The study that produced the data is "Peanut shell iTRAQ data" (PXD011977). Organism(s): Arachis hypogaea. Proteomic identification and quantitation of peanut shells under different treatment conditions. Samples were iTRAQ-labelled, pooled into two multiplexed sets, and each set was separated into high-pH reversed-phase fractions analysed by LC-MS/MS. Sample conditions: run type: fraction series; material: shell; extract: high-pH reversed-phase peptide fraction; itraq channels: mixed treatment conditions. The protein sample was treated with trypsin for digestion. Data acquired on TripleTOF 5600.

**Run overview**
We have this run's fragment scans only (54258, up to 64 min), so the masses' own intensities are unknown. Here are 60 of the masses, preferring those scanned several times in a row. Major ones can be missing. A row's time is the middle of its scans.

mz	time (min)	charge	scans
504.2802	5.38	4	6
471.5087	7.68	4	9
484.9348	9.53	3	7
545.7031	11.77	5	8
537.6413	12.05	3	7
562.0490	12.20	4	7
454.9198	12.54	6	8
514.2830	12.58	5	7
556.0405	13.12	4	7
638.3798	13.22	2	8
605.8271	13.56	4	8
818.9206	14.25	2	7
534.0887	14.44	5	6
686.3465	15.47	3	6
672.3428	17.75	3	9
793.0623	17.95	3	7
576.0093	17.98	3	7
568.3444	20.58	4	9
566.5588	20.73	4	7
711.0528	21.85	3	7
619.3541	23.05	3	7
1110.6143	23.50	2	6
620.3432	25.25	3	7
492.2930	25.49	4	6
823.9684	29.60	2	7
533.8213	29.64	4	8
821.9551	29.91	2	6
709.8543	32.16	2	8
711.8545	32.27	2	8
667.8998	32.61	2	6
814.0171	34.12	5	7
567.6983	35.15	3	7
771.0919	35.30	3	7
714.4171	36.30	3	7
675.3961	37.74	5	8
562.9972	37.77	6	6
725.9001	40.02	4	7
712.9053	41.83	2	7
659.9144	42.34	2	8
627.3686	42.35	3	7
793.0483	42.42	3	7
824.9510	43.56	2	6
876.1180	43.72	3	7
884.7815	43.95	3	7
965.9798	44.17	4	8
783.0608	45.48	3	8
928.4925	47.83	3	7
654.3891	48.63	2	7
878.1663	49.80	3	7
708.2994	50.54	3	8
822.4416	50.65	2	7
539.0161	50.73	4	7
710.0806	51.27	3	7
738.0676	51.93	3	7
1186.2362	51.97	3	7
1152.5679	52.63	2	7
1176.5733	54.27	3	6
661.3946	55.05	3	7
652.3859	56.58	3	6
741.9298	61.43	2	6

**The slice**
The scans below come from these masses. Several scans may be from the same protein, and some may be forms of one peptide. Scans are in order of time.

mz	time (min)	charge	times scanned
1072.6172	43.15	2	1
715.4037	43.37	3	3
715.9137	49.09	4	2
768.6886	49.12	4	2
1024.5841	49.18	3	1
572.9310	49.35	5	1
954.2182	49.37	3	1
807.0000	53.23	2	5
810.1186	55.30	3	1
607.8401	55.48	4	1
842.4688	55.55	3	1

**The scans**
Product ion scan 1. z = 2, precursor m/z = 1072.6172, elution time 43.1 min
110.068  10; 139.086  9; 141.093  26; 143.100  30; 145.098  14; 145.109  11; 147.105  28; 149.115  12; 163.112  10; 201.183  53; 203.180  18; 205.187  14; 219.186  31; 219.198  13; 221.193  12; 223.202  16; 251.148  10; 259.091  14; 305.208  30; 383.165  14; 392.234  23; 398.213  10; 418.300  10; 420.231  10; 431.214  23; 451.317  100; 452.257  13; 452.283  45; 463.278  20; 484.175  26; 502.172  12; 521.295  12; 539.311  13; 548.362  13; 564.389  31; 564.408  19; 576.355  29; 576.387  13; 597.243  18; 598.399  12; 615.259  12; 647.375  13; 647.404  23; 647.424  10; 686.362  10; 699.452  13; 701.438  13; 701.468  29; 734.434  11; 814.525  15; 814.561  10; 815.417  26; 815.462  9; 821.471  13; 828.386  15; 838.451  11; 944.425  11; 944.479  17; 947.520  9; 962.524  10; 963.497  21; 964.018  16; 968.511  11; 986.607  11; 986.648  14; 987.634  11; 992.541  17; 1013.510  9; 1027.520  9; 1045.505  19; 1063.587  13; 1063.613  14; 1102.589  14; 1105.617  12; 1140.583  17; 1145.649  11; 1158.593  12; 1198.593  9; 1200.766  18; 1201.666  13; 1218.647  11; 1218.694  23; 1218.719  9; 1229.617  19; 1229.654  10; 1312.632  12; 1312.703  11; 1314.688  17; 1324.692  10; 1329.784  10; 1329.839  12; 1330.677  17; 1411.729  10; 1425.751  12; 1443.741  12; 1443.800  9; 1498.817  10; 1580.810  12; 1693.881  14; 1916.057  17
Candidate: (+304.21)-FSFEETIATLHLK(+304.21)
Assignment confidence: 0.99
Runners-up: none close
Source protein: Water stress and hypersensitive response domain-containing protein (Ahy_B03g068344, A0A445A9D6)
Identified fragments: [(451.317, "y1"), (564.408, "y2"), (701.468, "y3"), (814.561, "y4"), (986.648, "y6"), (1200.766, "y8"), (1329.784, "y9"), (452.283, "b1"), (539.311, "b2"), (815.417, "b4"), (944.479, "b5"), (1045.505, "b6"), (1158.593, "b7"), (1229.617, "b8"), (1330.677, "b9"), (1443.741, "b10"), (1580.810, "b11"), (1693.881, "b12"), (521.295, "b2-H2O"), (1027.520, "b6-H2O"), (1140.583, "b7-H2O"), (1425.751, "b10-H2O"), (838.451, "b12-H2O++"), (1063.613, "precursor-H2O++"), (110.068, "imm(H)")]

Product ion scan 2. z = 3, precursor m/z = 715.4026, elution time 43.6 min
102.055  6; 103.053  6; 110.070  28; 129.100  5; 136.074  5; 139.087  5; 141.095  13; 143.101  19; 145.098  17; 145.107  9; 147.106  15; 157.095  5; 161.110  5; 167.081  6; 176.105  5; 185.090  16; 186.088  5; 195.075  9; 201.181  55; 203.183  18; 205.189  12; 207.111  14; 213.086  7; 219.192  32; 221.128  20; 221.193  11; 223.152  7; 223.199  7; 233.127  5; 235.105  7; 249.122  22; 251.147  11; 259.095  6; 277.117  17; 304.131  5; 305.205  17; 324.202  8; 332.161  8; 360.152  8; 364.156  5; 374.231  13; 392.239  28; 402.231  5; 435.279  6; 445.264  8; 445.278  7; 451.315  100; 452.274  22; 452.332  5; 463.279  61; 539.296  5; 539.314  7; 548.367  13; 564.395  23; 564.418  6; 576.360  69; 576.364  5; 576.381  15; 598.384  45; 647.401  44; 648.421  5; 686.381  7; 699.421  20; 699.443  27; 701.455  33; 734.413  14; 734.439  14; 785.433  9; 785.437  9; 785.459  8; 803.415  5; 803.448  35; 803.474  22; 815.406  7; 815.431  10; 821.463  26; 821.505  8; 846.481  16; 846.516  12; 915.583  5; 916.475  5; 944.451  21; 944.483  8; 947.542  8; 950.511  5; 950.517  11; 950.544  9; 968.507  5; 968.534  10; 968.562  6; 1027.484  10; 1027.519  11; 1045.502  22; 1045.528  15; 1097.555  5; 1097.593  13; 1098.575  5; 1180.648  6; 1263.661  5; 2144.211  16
Same neutral mass as scan 1, at another charge. Shared peaks include scan 1's b1, b2, b4, b6, y1, y2 and y3.
Candidate: (+304.21)-FSFEETIATLHLK(+304.21)
Assignment confidence: 0.90
Runners-up: none close
Source protein: Water stress and hypersensitive response domain-containing protein (Ahy_B03g068344, A0A445A9D6)
Identified fragments: [(451.315, "y1"), (564.395, "y2"), (701.455, "y3"), (915.583, "y5"), (803.474, "y11++"), (452.274, "b1"), (539.314, "b2"), (686.381, "b3"), (815.431, "b4"), (944.451, "b5"), (1045.502, "b6"), (1027.519, "b6-H2O"), (2144.211, "precursor"), (102.055, "imm(E)"), (110.070, "imm(H)")]
Probable co-eluting peptide: (+304.21)-SALASSFETTFTFK(+304.21), charge 3, m/z 715.73; its peaks: b2 463.279, b3 576.360, y2 598.384, b4 647.401, b6 821.463, y5 947.542

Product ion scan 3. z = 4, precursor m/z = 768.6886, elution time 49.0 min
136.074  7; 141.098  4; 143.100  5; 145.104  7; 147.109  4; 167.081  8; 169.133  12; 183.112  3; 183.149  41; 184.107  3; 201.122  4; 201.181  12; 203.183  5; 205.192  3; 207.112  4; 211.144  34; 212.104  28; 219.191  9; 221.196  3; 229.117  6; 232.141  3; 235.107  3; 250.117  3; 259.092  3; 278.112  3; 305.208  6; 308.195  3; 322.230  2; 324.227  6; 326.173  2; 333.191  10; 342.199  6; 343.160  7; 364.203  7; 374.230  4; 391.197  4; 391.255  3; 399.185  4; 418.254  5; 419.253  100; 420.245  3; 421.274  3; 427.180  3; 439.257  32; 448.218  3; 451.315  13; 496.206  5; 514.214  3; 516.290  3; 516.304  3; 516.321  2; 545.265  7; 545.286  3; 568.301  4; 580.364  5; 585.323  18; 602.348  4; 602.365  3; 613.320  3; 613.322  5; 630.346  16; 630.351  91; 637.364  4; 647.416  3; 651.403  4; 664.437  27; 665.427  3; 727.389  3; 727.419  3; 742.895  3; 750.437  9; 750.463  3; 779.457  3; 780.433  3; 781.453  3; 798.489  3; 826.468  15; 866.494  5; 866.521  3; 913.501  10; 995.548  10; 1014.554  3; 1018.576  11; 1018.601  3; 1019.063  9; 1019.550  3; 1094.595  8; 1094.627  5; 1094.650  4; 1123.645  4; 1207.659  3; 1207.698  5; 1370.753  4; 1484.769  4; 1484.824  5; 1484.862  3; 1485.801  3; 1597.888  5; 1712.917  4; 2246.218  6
Candidate: (+304.21)-NPNPVPIPLIDINYLVESDGRK(+304.21)
Assignment confidence: 0.99
Runners-up: none close
Source protein: Water stress and hypersensitive response domain-containing protein (Ahy_B03g068344, A0A445A9D6)
Identified fragments: [(451.315, "y1"), (664.437, "y3"), (779.457, "y4"), (866.494, "y5"), (995.548, "y6"), (1094.595, "y7"), (1207.698, "y8"), (1370.753, "y9"), (1484.824, "y10"), (742.895, "y10++"), (1597.888, "y11"), (1712.917, "y12"), (913.501, "y13++"), (1018.576, "y15++"), (1123.645, "y17++"), (419.253, "b1"), (516.304, "b2"), (630.351, "b3"), (826.468, "b5"), (647.416, "y3-NH3"), (613.322, "b3-NH3"), (1018.601, "b7-H2O"), (391.255, "a1"), (602.348, "a3"), (183.149, "internal-PI-CO"), (184.107, "internal-PN-CO"), (201.122, "internal-ID-CO"), (211.144, "internal-PI"), (212.104, "internal-PN"), (229.117, "internal-ID"), (250.117, "internal-NY-CO"), (278.112, "internal-NY"), (308.195, "internal-PIP"), (324.227, "internal-IPL"), (342.199, "internal-LID"), (343.160, "internal-DIN"), (391.197, "internal-INY"), (136.074, "imm(Y)")]

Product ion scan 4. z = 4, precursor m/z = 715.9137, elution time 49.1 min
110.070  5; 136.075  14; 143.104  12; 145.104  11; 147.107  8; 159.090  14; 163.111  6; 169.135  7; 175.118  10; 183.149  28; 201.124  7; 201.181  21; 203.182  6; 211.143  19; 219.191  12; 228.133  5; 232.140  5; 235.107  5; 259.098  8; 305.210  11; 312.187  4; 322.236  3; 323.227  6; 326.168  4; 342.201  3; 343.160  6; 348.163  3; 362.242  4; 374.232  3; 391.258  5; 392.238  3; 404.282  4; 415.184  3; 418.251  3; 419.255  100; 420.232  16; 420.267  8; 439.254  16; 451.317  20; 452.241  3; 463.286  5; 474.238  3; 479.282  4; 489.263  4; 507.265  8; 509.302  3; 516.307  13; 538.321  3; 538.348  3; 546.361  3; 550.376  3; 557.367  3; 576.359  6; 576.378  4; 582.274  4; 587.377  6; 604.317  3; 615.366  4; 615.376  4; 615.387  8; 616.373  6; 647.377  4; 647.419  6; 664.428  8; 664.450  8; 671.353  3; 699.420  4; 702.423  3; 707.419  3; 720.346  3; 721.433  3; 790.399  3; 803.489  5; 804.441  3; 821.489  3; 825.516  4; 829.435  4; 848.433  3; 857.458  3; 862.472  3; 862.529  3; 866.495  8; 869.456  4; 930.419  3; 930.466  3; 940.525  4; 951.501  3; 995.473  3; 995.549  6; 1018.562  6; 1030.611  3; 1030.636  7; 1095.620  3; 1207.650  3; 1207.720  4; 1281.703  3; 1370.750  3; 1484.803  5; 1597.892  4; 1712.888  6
Compared with scan 3, this peptide measures about 211.10 Da lighter. Recurring here: scan 3's y3, y5, y6, y9, y10, y11, y12 and y15++. Shifted by that mass: that scan's b5 to 615.376 (b3 here).
Candidate: (+304.21)-NPVPIPLIDINYLVESDGRK(+304.21)
Assignment confidence: 0.99
Runners-up: none close
Source protein: Water stress and hypersensitive response domain-containing protein (Ahy_B03g068344, A0A445A9D6)
Identified fragments: [(451.317, "y1"), (664.450, "y3"), (866.495, "y5"), (995.549, "y6"), (1370.750, "y9"), (1484.803, "y10"), (1597.892, "y11"), (1712.888, "y12"), (1018.562, "y15++"), (419.255, "b1"), (516.307, "b2"), (615.376, "b3"), (825.516, "b5"), (647.419, "y3-NH3"), (489.263, "y6-H2O++"), (848.433, "y12-NH3++"), (391.258, "a1"), (587.377, "a3"), (342.201, "internal-LID"), (343.160, "internal-DIN"), (439.254, "internal-PLID"), (136.075, "imm(Y)"), (305.210, "cleaved tag")]

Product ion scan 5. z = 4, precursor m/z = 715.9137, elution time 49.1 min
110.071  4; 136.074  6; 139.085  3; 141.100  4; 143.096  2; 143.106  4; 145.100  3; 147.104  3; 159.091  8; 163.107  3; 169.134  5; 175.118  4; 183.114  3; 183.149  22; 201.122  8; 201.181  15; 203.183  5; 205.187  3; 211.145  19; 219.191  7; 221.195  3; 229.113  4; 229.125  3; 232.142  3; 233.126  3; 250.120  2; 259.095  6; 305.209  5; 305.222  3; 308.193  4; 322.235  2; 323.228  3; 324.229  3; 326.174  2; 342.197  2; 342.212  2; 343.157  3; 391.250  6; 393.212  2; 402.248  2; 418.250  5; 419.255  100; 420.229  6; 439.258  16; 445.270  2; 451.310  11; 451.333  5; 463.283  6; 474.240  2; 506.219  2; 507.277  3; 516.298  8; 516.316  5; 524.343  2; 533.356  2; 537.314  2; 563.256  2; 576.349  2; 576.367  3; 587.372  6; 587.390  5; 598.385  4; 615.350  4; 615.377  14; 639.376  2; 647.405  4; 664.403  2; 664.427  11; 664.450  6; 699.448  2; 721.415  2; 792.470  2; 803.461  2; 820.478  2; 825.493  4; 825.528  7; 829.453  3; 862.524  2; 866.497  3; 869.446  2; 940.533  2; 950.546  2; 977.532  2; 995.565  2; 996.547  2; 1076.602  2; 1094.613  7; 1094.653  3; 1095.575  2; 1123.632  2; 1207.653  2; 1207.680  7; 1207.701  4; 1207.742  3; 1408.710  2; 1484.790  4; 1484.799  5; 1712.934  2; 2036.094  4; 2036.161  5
Same precursor as scan 4 and at about the same time. Recurring here: scan 4's b1, b2, b3, b5, y1, y3, y5 and y10.
Candidate: (+304.21)-NPVPIPLIDINYLVESDGRK(+304.21)
Assignment confidence: 0.99
Runners-up: none close
Source protein: Water stress and hypersensitive response domain-containing protein (Ahy_B03g068344, A0A445A9D6)
Identified fragments: [(451.310, "y1"), (664.450, "y3"), (866.497, "y5"), (1094.613, "y7"), (1207.701, "y8"), (1484.799, "y10"), (1712.934, "y12"), (2036.161, "y15"), (1123.632, "y17++"), (419.255, "b1"), (516.316, "b2"), (615.377, "b3"), (825.528, "b5"), (647.405, "y3-NH3"), (977.532, "y6-H2O"), (1076.602, "y7-H2O"), (587.390, "a3"), (324.229, "internal-IPL"), (439.258, "internal-PLID"), (136.074, "imm(Y)")]

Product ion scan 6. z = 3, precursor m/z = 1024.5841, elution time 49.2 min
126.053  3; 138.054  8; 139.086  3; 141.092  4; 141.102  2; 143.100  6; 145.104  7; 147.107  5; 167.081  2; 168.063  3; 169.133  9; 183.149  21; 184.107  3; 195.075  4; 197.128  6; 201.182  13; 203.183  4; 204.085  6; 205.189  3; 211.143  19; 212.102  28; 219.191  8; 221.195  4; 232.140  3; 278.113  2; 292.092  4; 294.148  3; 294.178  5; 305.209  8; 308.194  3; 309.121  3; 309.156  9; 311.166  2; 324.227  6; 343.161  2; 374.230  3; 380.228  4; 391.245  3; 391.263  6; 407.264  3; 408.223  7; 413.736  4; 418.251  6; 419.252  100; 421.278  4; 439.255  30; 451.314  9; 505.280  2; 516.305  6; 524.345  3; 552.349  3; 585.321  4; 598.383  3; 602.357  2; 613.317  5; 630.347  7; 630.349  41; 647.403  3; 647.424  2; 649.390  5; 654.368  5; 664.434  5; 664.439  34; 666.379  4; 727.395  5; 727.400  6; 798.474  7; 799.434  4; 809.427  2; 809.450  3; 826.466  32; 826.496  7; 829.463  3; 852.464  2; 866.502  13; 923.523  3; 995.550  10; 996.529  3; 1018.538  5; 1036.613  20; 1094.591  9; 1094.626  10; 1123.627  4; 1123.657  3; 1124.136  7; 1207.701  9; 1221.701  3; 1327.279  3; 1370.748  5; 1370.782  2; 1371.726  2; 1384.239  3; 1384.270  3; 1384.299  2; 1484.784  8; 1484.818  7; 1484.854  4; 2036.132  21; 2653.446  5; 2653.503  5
Same neutral mass as scan 3, in a different charge state and at about the same time. Recurring here: scan 3's b5, y1, y3, y5, y6, y8, y9 and y17++.
Candidate: (+304.21)-NPNPVPIPLIDINYLVESDGRK(+304.21)
Assignment confidence: 0.99
Runners-up: none close
Source protein: Water stress and hypersensitive response domain-containing protein (Ahy_B03g068344, A0A445A9D6)
Identified fragments: [(451.314, "y1"), (664.439, "y3"), (866.502, "y5"), (995.550, "y6"), (1094.626, "y7"), (1207.701, "y8"), (1370.748, "y9"), (1484.784, "y10"), (799.434, "y11++"), (2036.132, "y15"), (1123.627, "y17++"), (1221.701, "y19++"), (2653.503, "y21"), (419.252, "b1"), (516.305, "b2"), (630.349, "b3"), (727.400, "b4"), (826.466, "b5"), (923.523, "b6"), (1036.613, "b7"), (647.424, "y3-NH3"), (613.317, "b3-NH3"), (809.450, "b5-NH3"), (391.263, "a1"), (602.357, "a3"), (798.474, "a5"), (169.133, "internal-PV-CO"), (183.149, "internal-PI-CO"), (184.107, "internal-PN-CO"), (197.128, "internal-PV"), (211.143, "internal-PI"), (212.102, "internal-PN"), (278.113, "internal-NY"), (294.178, "internal-PVP"), (308.194, "internal-PIP"), (309.156, "internal-PNP"), (324.227, "internal-IPL"), (343.161, "internal-DIN"), (407.264, "internal-PVPI"), (408.223, "internal-PNPV"), (421.278, "internal-PIPL"), (439.255, "internal-PLID"), (649.390, "internal-PIPLID"), (666.379, "internal-PLIDIN"), (305.209, "cleaved tag"), (1124.136, "y17++ isotope")]

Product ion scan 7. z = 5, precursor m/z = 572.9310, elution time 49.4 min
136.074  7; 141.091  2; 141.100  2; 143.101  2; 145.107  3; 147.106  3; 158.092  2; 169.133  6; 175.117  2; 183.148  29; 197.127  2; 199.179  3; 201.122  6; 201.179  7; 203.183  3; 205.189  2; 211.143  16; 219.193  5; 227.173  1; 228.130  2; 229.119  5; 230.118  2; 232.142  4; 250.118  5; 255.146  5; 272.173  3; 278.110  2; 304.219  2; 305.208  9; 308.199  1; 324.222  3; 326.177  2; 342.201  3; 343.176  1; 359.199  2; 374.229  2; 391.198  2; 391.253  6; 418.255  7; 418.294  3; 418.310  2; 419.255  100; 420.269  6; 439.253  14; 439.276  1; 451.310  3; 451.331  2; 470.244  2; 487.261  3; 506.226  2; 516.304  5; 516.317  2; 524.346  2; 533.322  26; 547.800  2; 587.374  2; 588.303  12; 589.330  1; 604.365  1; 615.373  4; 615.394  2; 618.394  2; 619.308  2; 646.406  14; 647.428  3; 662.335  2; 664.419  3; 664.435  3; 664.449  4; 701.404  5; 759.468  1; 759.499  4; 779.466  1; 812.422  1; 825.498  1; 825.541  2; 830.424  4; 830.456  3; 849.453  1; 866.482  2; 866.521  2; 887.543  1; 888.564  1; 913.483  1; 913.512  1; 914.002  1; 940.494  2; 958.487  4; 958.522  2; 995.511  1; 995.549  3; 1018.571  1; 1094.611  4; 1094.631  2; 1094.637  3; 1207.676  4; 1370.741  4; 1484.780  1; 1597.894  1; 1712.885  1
The same neutral mass as scan 4, at another charge and at about the same time. Shared peaks include scan 4's y3, y5, y6, y9, y10, y11, y12 and y15++.
Candidate: (+304.21)-NPVPIPLIDINYLVESDGRK(+304.21)
Assignment confidence: 0.99
Runners-up: none close
Source protein: Water stress and hypersensitive response domain-containing protein (Ahy_B03g068344, A0A445A9D6)
Identified fragments: [(451.310, "y1"), (304.219, "y2++"), (664.435, "y3"), (779.466, "y4"), (866.482, "y5"), (995.549, "y6"), (1094.611, "y7"), (547.800, "y7++"), (1207.676, "y8"), (1370.741, "y9"), (1484.780, "y10"), (1597.894, "y11"), (1712.885, "y12"), (913.512, "y13++"), (1018.571, "y15++"), (419.255, "b1"), (516.304, "b2"), (615.373, "b3"), (825.498, "b5"), (849.453, "y5-NH3"), (391.253, "a1"), (587.374, "a3"), (342.201, "internal-LID"), (391.198, "internal-INY"), (439.253, "internal-PLID"), (136.074, "imm(Y)"), (305.208, "cleaved tag")]

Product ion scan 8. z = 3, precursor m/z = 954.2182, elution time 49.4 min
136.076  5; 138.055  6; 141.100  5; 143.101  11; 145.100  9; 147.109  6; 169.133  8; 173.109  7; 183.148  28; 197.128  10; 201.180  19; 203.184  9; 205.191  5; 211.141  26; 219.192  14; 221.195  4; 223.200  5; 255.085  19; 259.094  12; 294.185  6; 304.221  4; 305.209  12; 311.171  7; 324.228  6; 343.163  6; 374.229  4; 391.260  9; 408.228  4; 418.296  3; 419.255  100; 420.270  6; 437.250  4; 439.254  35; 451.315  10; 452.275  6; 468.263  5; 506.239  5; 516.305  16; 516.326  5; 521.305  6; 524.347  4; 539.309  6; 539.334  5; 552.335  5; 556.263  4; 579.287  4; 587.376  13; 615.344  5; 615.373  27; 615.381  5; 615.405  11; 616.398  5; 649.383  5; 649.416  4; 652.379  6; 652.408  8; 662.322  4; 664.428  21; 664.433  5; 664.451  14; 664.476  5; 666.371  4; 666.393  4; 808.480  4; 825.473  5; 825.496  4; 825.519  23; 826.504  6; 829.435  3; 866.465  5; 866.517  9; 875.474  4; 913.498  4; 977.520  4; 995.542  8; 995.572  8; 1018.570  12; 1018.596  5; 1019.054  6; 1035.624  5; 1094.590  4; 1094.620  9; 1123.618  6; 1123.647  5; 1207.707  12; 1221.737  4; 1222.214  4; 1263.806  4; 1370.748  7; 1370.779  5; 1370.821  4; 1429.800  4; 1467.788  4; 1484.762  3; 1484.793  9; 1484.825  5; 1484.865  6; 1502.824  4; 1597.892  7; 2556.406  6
The same neutral mass as scan 4, at another charge and at about the same time. Shared peaks include that scan's b3, b5, y1, y6, y9, y10, y11 and y15++.
Candidate: (+304.21)-NPVPIPLIDINYLVESDGRK(+304.21)
Assignment confidence: 0.99
Runners-up: none close
Source protein: Water stress and hypersensitive response domain-containing protein (Ahy_B03g068344, A0A445A9D6)
Identified fragments: [(451.315, "y1"), (664.433, "y3"), (866.517, "y5"), (995.542, "y6"), (1094.620, "y7"), (1207.707, "y8"), (1370.748, "y9"), (1484.793, "y10"), (1597.892, "y11"), (913.498, "y13++"), (1018.570, "y15++"), (1123.647, "y17++"), (419.255, "b1"), (516.305, "b2"), (615.373, "b3"), (825.519, "b5"), (977.520, "y6-H2O"), (1467.788, "y10-NH3"), (808.480, "b5-NH3"), (391.260, "a1"), (587.376, "a3"), (324.228, "internal-IPL"), (343.163, "internal-DIN"), (439.254, "internal-PLID"), (552.335, "internal-PLIDI"), (136.076, "imm(Y)")]

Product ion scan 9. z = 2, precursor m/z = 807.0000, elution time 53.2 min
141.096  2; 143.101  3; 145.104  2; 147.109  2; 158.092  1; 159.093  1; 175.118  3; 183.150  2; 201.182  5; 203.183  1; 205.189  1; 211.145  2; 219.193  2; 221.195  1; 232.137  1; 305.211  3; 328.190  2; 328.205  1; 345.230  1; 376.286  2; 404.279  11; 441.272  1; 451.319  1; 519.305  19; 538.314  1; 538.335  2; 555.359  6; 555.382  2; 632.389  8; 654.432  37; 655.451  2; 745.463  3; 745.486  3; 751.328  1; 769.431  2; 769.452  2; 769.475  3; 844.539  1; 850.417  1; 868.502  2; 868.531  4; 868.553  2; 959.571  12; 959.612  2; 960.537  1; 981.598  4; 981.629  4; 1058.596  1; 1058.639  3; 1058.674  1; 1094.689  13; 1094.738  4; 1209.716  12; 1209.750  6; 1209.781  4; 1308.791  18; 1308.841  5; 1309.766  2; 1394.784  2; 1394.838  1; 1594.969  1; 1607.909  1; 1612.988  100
Candidate: (+304.21)-VDLIVDVPILGR
Assignment confidence: 0.99
Runners-up: none close
Source protein: Water stress and hypersensitive response domain-containing protein (Ahy_B03g068344, A0A445A9D6)
Identified fragments: [(175.118, "y1"), (232.137, "y2"), (345.230, "y3"), (555.359, "y5"), (654.432, "y6"), (769.452, "y7"), (868.531, "y8"), (981.598, "y9"), (1094.689, "y10"), (1209.716, "y11"), (404.279, "b1"), (519.305, "b2"), (632.389, "b3"), (844.539, "b5"), (959.571, "b6"), (1058.639, "b7"), (158.092, "y1-NH3"), (538.335, "y5-NH3"), (376.286, "a1"), (1612.988, "precursor"), (183.150, "internal-PI-CO"), (211.145, "internal-PI"), (441.272, "internal-DLIV"), (305.211, "cleaved tag")]

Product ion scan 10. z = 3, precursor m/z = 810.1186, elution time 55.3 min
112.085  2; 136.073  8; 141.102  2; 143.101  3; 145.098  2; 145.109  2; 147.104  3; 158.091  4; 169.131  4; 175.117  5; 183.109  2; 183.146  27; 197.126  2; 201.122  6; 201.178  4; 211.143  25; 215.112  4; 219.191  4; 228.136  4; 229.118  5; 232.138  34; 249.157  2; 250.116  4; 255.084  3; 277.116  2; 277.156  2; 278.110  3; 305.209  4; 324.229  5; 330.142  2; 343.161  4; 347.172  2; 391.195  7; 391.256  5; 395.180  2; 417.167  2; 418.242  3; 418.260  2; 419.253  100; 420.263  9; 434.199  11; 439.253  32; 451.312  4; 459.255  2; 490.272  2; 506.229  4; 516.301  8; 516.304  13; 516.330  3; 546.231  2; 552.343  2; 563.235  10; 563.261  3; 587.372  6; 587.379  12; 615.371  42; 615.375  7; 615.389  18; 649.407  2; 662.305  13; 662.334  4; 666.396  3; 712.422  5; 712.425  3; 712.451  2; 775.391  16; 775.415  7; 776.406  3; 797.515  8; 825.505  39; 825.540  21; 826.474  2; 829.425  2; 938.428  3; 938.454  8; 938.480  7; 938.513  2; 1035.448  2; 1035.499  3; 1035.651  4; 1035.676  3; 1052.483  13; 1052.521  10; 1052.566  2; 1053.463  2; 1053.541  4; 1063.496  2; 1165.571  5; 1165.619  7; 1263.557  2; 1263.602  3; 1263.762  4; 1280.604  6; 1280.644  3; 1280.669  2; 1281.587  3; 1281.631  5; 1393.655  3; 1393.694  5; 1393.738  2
Relative to scan 7, this peptide measures about 432.28 Da lighter. Recurring here: that scan's b1, b2, b3 and b5. Shifted by that mass: scan 7's y4 to 347.172 (y3 here), y5 to 434.199 (y4 here), y8 to 775.391 (y7 here), y9 to 938.454 (y8 here), y10 to 1052.483 (y9 here).
Candidate: (+304.21)-NPVPIPLIDINYLVESDGR
Assignment confidence: 0.99
Runners-up: none close
Source protein: Water stress and hypersensitive response domain-containing protein (Ahy_B03g068344, A0A445A9D6)
Identified fragments: [(175.117, "y1"), (232.138, "y2"), (347.172, "y3"), (434.199, "y4"), (563.235, "y5"), (662.305, "y6"), (775.391, "y7"), (938.454, "y8"), (1052.483, "y9"), (1165.571, "y10"), (1280.604, "y11"), (1393.694, "y12"), (419.253, "b1"), (516.304, "b2"), (615.375, "b3"), (712.425, "b4"), (825.505, "b5"), (1035.651, "b7"), (1263.762, "b9"), (158.091, "y1-NH3"), (215.112, "y2-NH3"), (330.142, "y3-NH3"), (417.167, "y4-NH3"), (1035.448, "y9-NH3"), (1263.602, "y11-NH3"), (391.256, "a1"), (587.379, "a3"), (797.515, "a5"), (169.131, "internal-PV-CO"), (183.146, "internal-PI-CO"), (197.126, "internal-PV"), (201.122, "internal-ID-CO"), (211.143, "internal-PI"), (229.118, "internal-ID"), (250.116, "internal-NY-CO"), (278.110, "internal-NY"), (324.229, "internal-IPL"), (343.161, "internal-DIN"), (391.195, "internal-INY"), (439.253, "internal-PLID"), (136.073, "imm(Y)"), (305.209, "cleaved tag")]

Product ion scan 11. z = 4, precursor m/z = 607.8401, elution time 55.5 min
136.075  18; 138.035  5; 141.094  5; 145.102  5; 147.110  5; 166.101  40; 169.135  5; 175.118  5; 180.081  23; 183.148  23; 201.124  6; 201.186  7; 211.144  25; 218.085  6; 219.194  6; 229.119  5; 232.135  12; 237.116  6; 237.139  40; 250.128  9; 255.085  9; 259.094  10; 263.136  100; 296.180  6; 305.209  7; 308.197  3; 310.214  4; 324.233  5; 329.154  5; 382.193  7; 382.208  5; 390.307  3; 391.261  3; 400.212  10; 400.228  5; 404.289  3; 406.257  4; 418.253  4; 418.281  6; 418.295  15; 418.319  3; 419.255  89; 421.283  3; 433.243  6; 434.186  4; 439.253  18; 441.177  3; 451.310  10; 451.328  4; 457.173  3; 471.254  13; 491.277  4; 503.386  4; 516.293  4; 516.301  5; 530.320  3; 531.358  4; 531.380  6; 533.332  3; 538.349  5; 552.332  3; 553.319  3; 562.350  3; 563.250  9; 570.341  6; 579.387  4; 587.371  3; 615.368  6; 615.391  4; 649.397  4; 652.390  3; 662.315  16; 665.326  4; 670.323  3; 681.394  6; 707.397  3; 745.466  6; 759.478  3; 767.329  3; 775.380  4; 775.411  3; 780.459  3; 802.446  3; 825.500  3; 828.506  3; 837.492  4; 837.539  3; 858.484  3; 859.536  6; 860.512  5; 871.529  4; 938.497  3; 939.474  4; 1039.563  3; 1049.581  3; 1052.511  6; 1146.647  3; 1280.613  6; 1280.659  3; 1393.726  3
Same neutral mass as scan 10, at another charge and at about the same time. Shared peaks include scan 10's b1, b2, b3, b5, y1, y6, y7 and y11.
Candidate: (+304.21)-NPVPIPLIDINYLVESDGR
Assignment confidence: 0.99
Runners-up: none close
Source protein: Water stress and hypersensitive response domain-containing protein (Ahy_B03g068344, A0A445A9D6)
Identified fragments: [(175.118, "y1"), (563.250, "y5"), (662.315, "y6"), (775.380, "y7"), (1052.511, "y9"), (1280.613, "y11"), (419.255, "b1"), (516.301, "b2"), (615.368, "b3"), (825.500, "b5"), (329.154, "y3-H2O"), (391.261, "a1"), (587.371, "a3"), (308.197, "internal-PIP"), (310.214, "internal-VPI"), (439.253, "internal-PLID"), (136.075, "imm(Y)")]

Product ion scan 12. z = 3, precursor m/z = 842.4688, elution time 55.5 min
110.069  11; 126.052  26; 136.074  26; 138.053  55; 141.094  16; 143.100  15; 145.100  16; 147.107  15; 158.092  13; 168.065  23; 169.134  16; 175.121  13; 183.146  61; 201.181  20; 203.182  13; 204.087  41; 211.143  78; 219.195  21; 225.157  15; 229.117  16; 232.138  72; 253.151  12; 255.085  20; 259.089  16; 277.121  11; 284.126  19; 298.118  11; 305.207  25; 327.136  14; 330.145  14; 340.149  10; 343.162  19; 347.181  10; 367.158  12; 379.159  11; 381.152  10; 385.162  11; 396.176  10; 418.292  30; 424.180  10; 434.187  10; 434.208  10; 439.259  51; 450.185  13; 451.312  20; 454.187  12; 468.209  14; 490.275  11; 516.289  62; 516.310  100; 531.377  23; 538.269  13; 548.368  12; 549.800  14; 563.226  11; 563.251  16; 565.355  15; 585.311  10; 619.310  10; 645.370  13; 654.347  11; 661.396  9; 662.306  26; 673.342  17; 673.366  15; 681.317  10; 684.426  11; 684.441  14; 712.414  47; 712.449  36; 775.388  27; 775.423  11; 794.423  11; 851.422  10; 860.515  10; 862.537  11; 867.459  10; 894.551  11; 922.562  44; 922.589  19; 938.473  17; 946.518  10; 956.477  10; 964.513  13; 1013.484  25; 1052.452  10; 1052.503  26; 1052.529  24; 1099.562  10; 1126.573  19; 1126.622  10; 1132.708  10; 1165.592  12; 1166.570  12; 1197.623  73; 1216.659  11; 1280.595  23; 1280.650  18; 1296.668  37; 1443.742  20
Compared with scan 10, the neutral mass is about 97.05 Da heavier. Shared peaks include that scan's y2, y4, y6, y7, y8, y9, y10 and y11. Shifted by that mass: scan 10's b1 to 516.310 (b2 here), b5 to 922.562 (b6 here), b7 to 1132.708 (b8 here).
Candidate: (+304.21)-PNPVPIPLIDINYLVESDGR
Assignment confidence: 0.99
Runners-up: none close
Source protein: Water stress and hypersensitive response domain-containing protein (Ahy_B03g068344, A0A445A9D6)
Identified fragments: [(175.121, "y1"), (232.138, "y2"), (434.208, "y4"), (563.251, "y5"), (662.306, "y6"), (775.388, "y7"), (938.473, "y8"), (1052.503, "y9"), (1165.592, "y10"), (1280.595, "y11"), (516.310, "b2"), (922.562, "b6"), (1132.708, "b8"), (158.092, "y1-NH3"), (330.145, "y3-NH3"), (343.162, "internal-DIN"), (439.259, "internal-PLID"), (136.074, "imm(Y)")]

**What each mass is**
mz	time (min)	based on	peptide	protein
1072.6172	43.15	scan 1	(+304.21)-FSFEETIATLHLK(+304.21)	Water stress and hypersensitive response domain-containing protein (A0A445A9D6)
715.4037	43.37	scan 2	(+304.21)-FSFEETIATLHLK(+304.21)	Water stress and hypersensitive response domain-containing protein (A0A445A9D6)
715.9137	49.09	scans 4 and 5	(+304.21)-NPVPIPLIDINYLVESDGRK(+304.21)	Water stress and hypersensitive response domain-containing protein (A0A445A9D6)
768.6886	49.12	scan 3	(+304.21)-NPNPVPIPLIDINYLVESDGRK(+304.21)	Water stress and hypersensitive response domain-containing protein (A0A445A9D6)
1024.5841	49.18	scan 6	(+304.21)-NPNPVPIPLIDINYLVESDGRK(+304.21)	Water stress and hypersensitive response domain-containing protein (A0A445A9D6)
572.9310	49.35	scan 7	(+304.21)-NPVPIPLIDINYLVESDGRK(+304.21)	Water stress and hypersensitive response domain-containing protein (A0A445A9D6)
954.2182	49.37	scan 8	(+304.21)-NPVPIPLIDINYLVESDGRK(+304.21)	Water stress and hypersensitive response domain-containing protein (A0A445A9D6)
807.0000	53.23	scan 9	(+304.21)-VDLIVDVPILGR	Water stress and hypersensitive response domain-containing protein (A0A445A9D6)
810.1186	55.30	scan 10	(+304.21)-NPVPIPLIDINYLVESDGR	Water stress and hypersensitive response domain-containing protein (A0A445A9D6)
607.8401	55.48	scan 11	(+304.21)-NPVPIPLIDINYLVESDGR	Water stress and hypersensitive response domain-containing protein (A0A445A9D6)
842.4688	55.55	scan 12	(+304.21)-PNPVPIPLIDINYLVESDGR	Water stress and hypersensitive response domain-containing protein (A0A445A9D6)

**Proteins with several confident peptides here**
- Scans 1, 2, 3, 4, 5, 6, 7, 8, 9, 10, 11 and 12: 6 peptides of Water stress and hypersensitive response domain-containing protein (Ahy_B03g068344, A0A445A9D6). These scans cover residues 83-104, 154-165 and 194-206 of its 323 residues.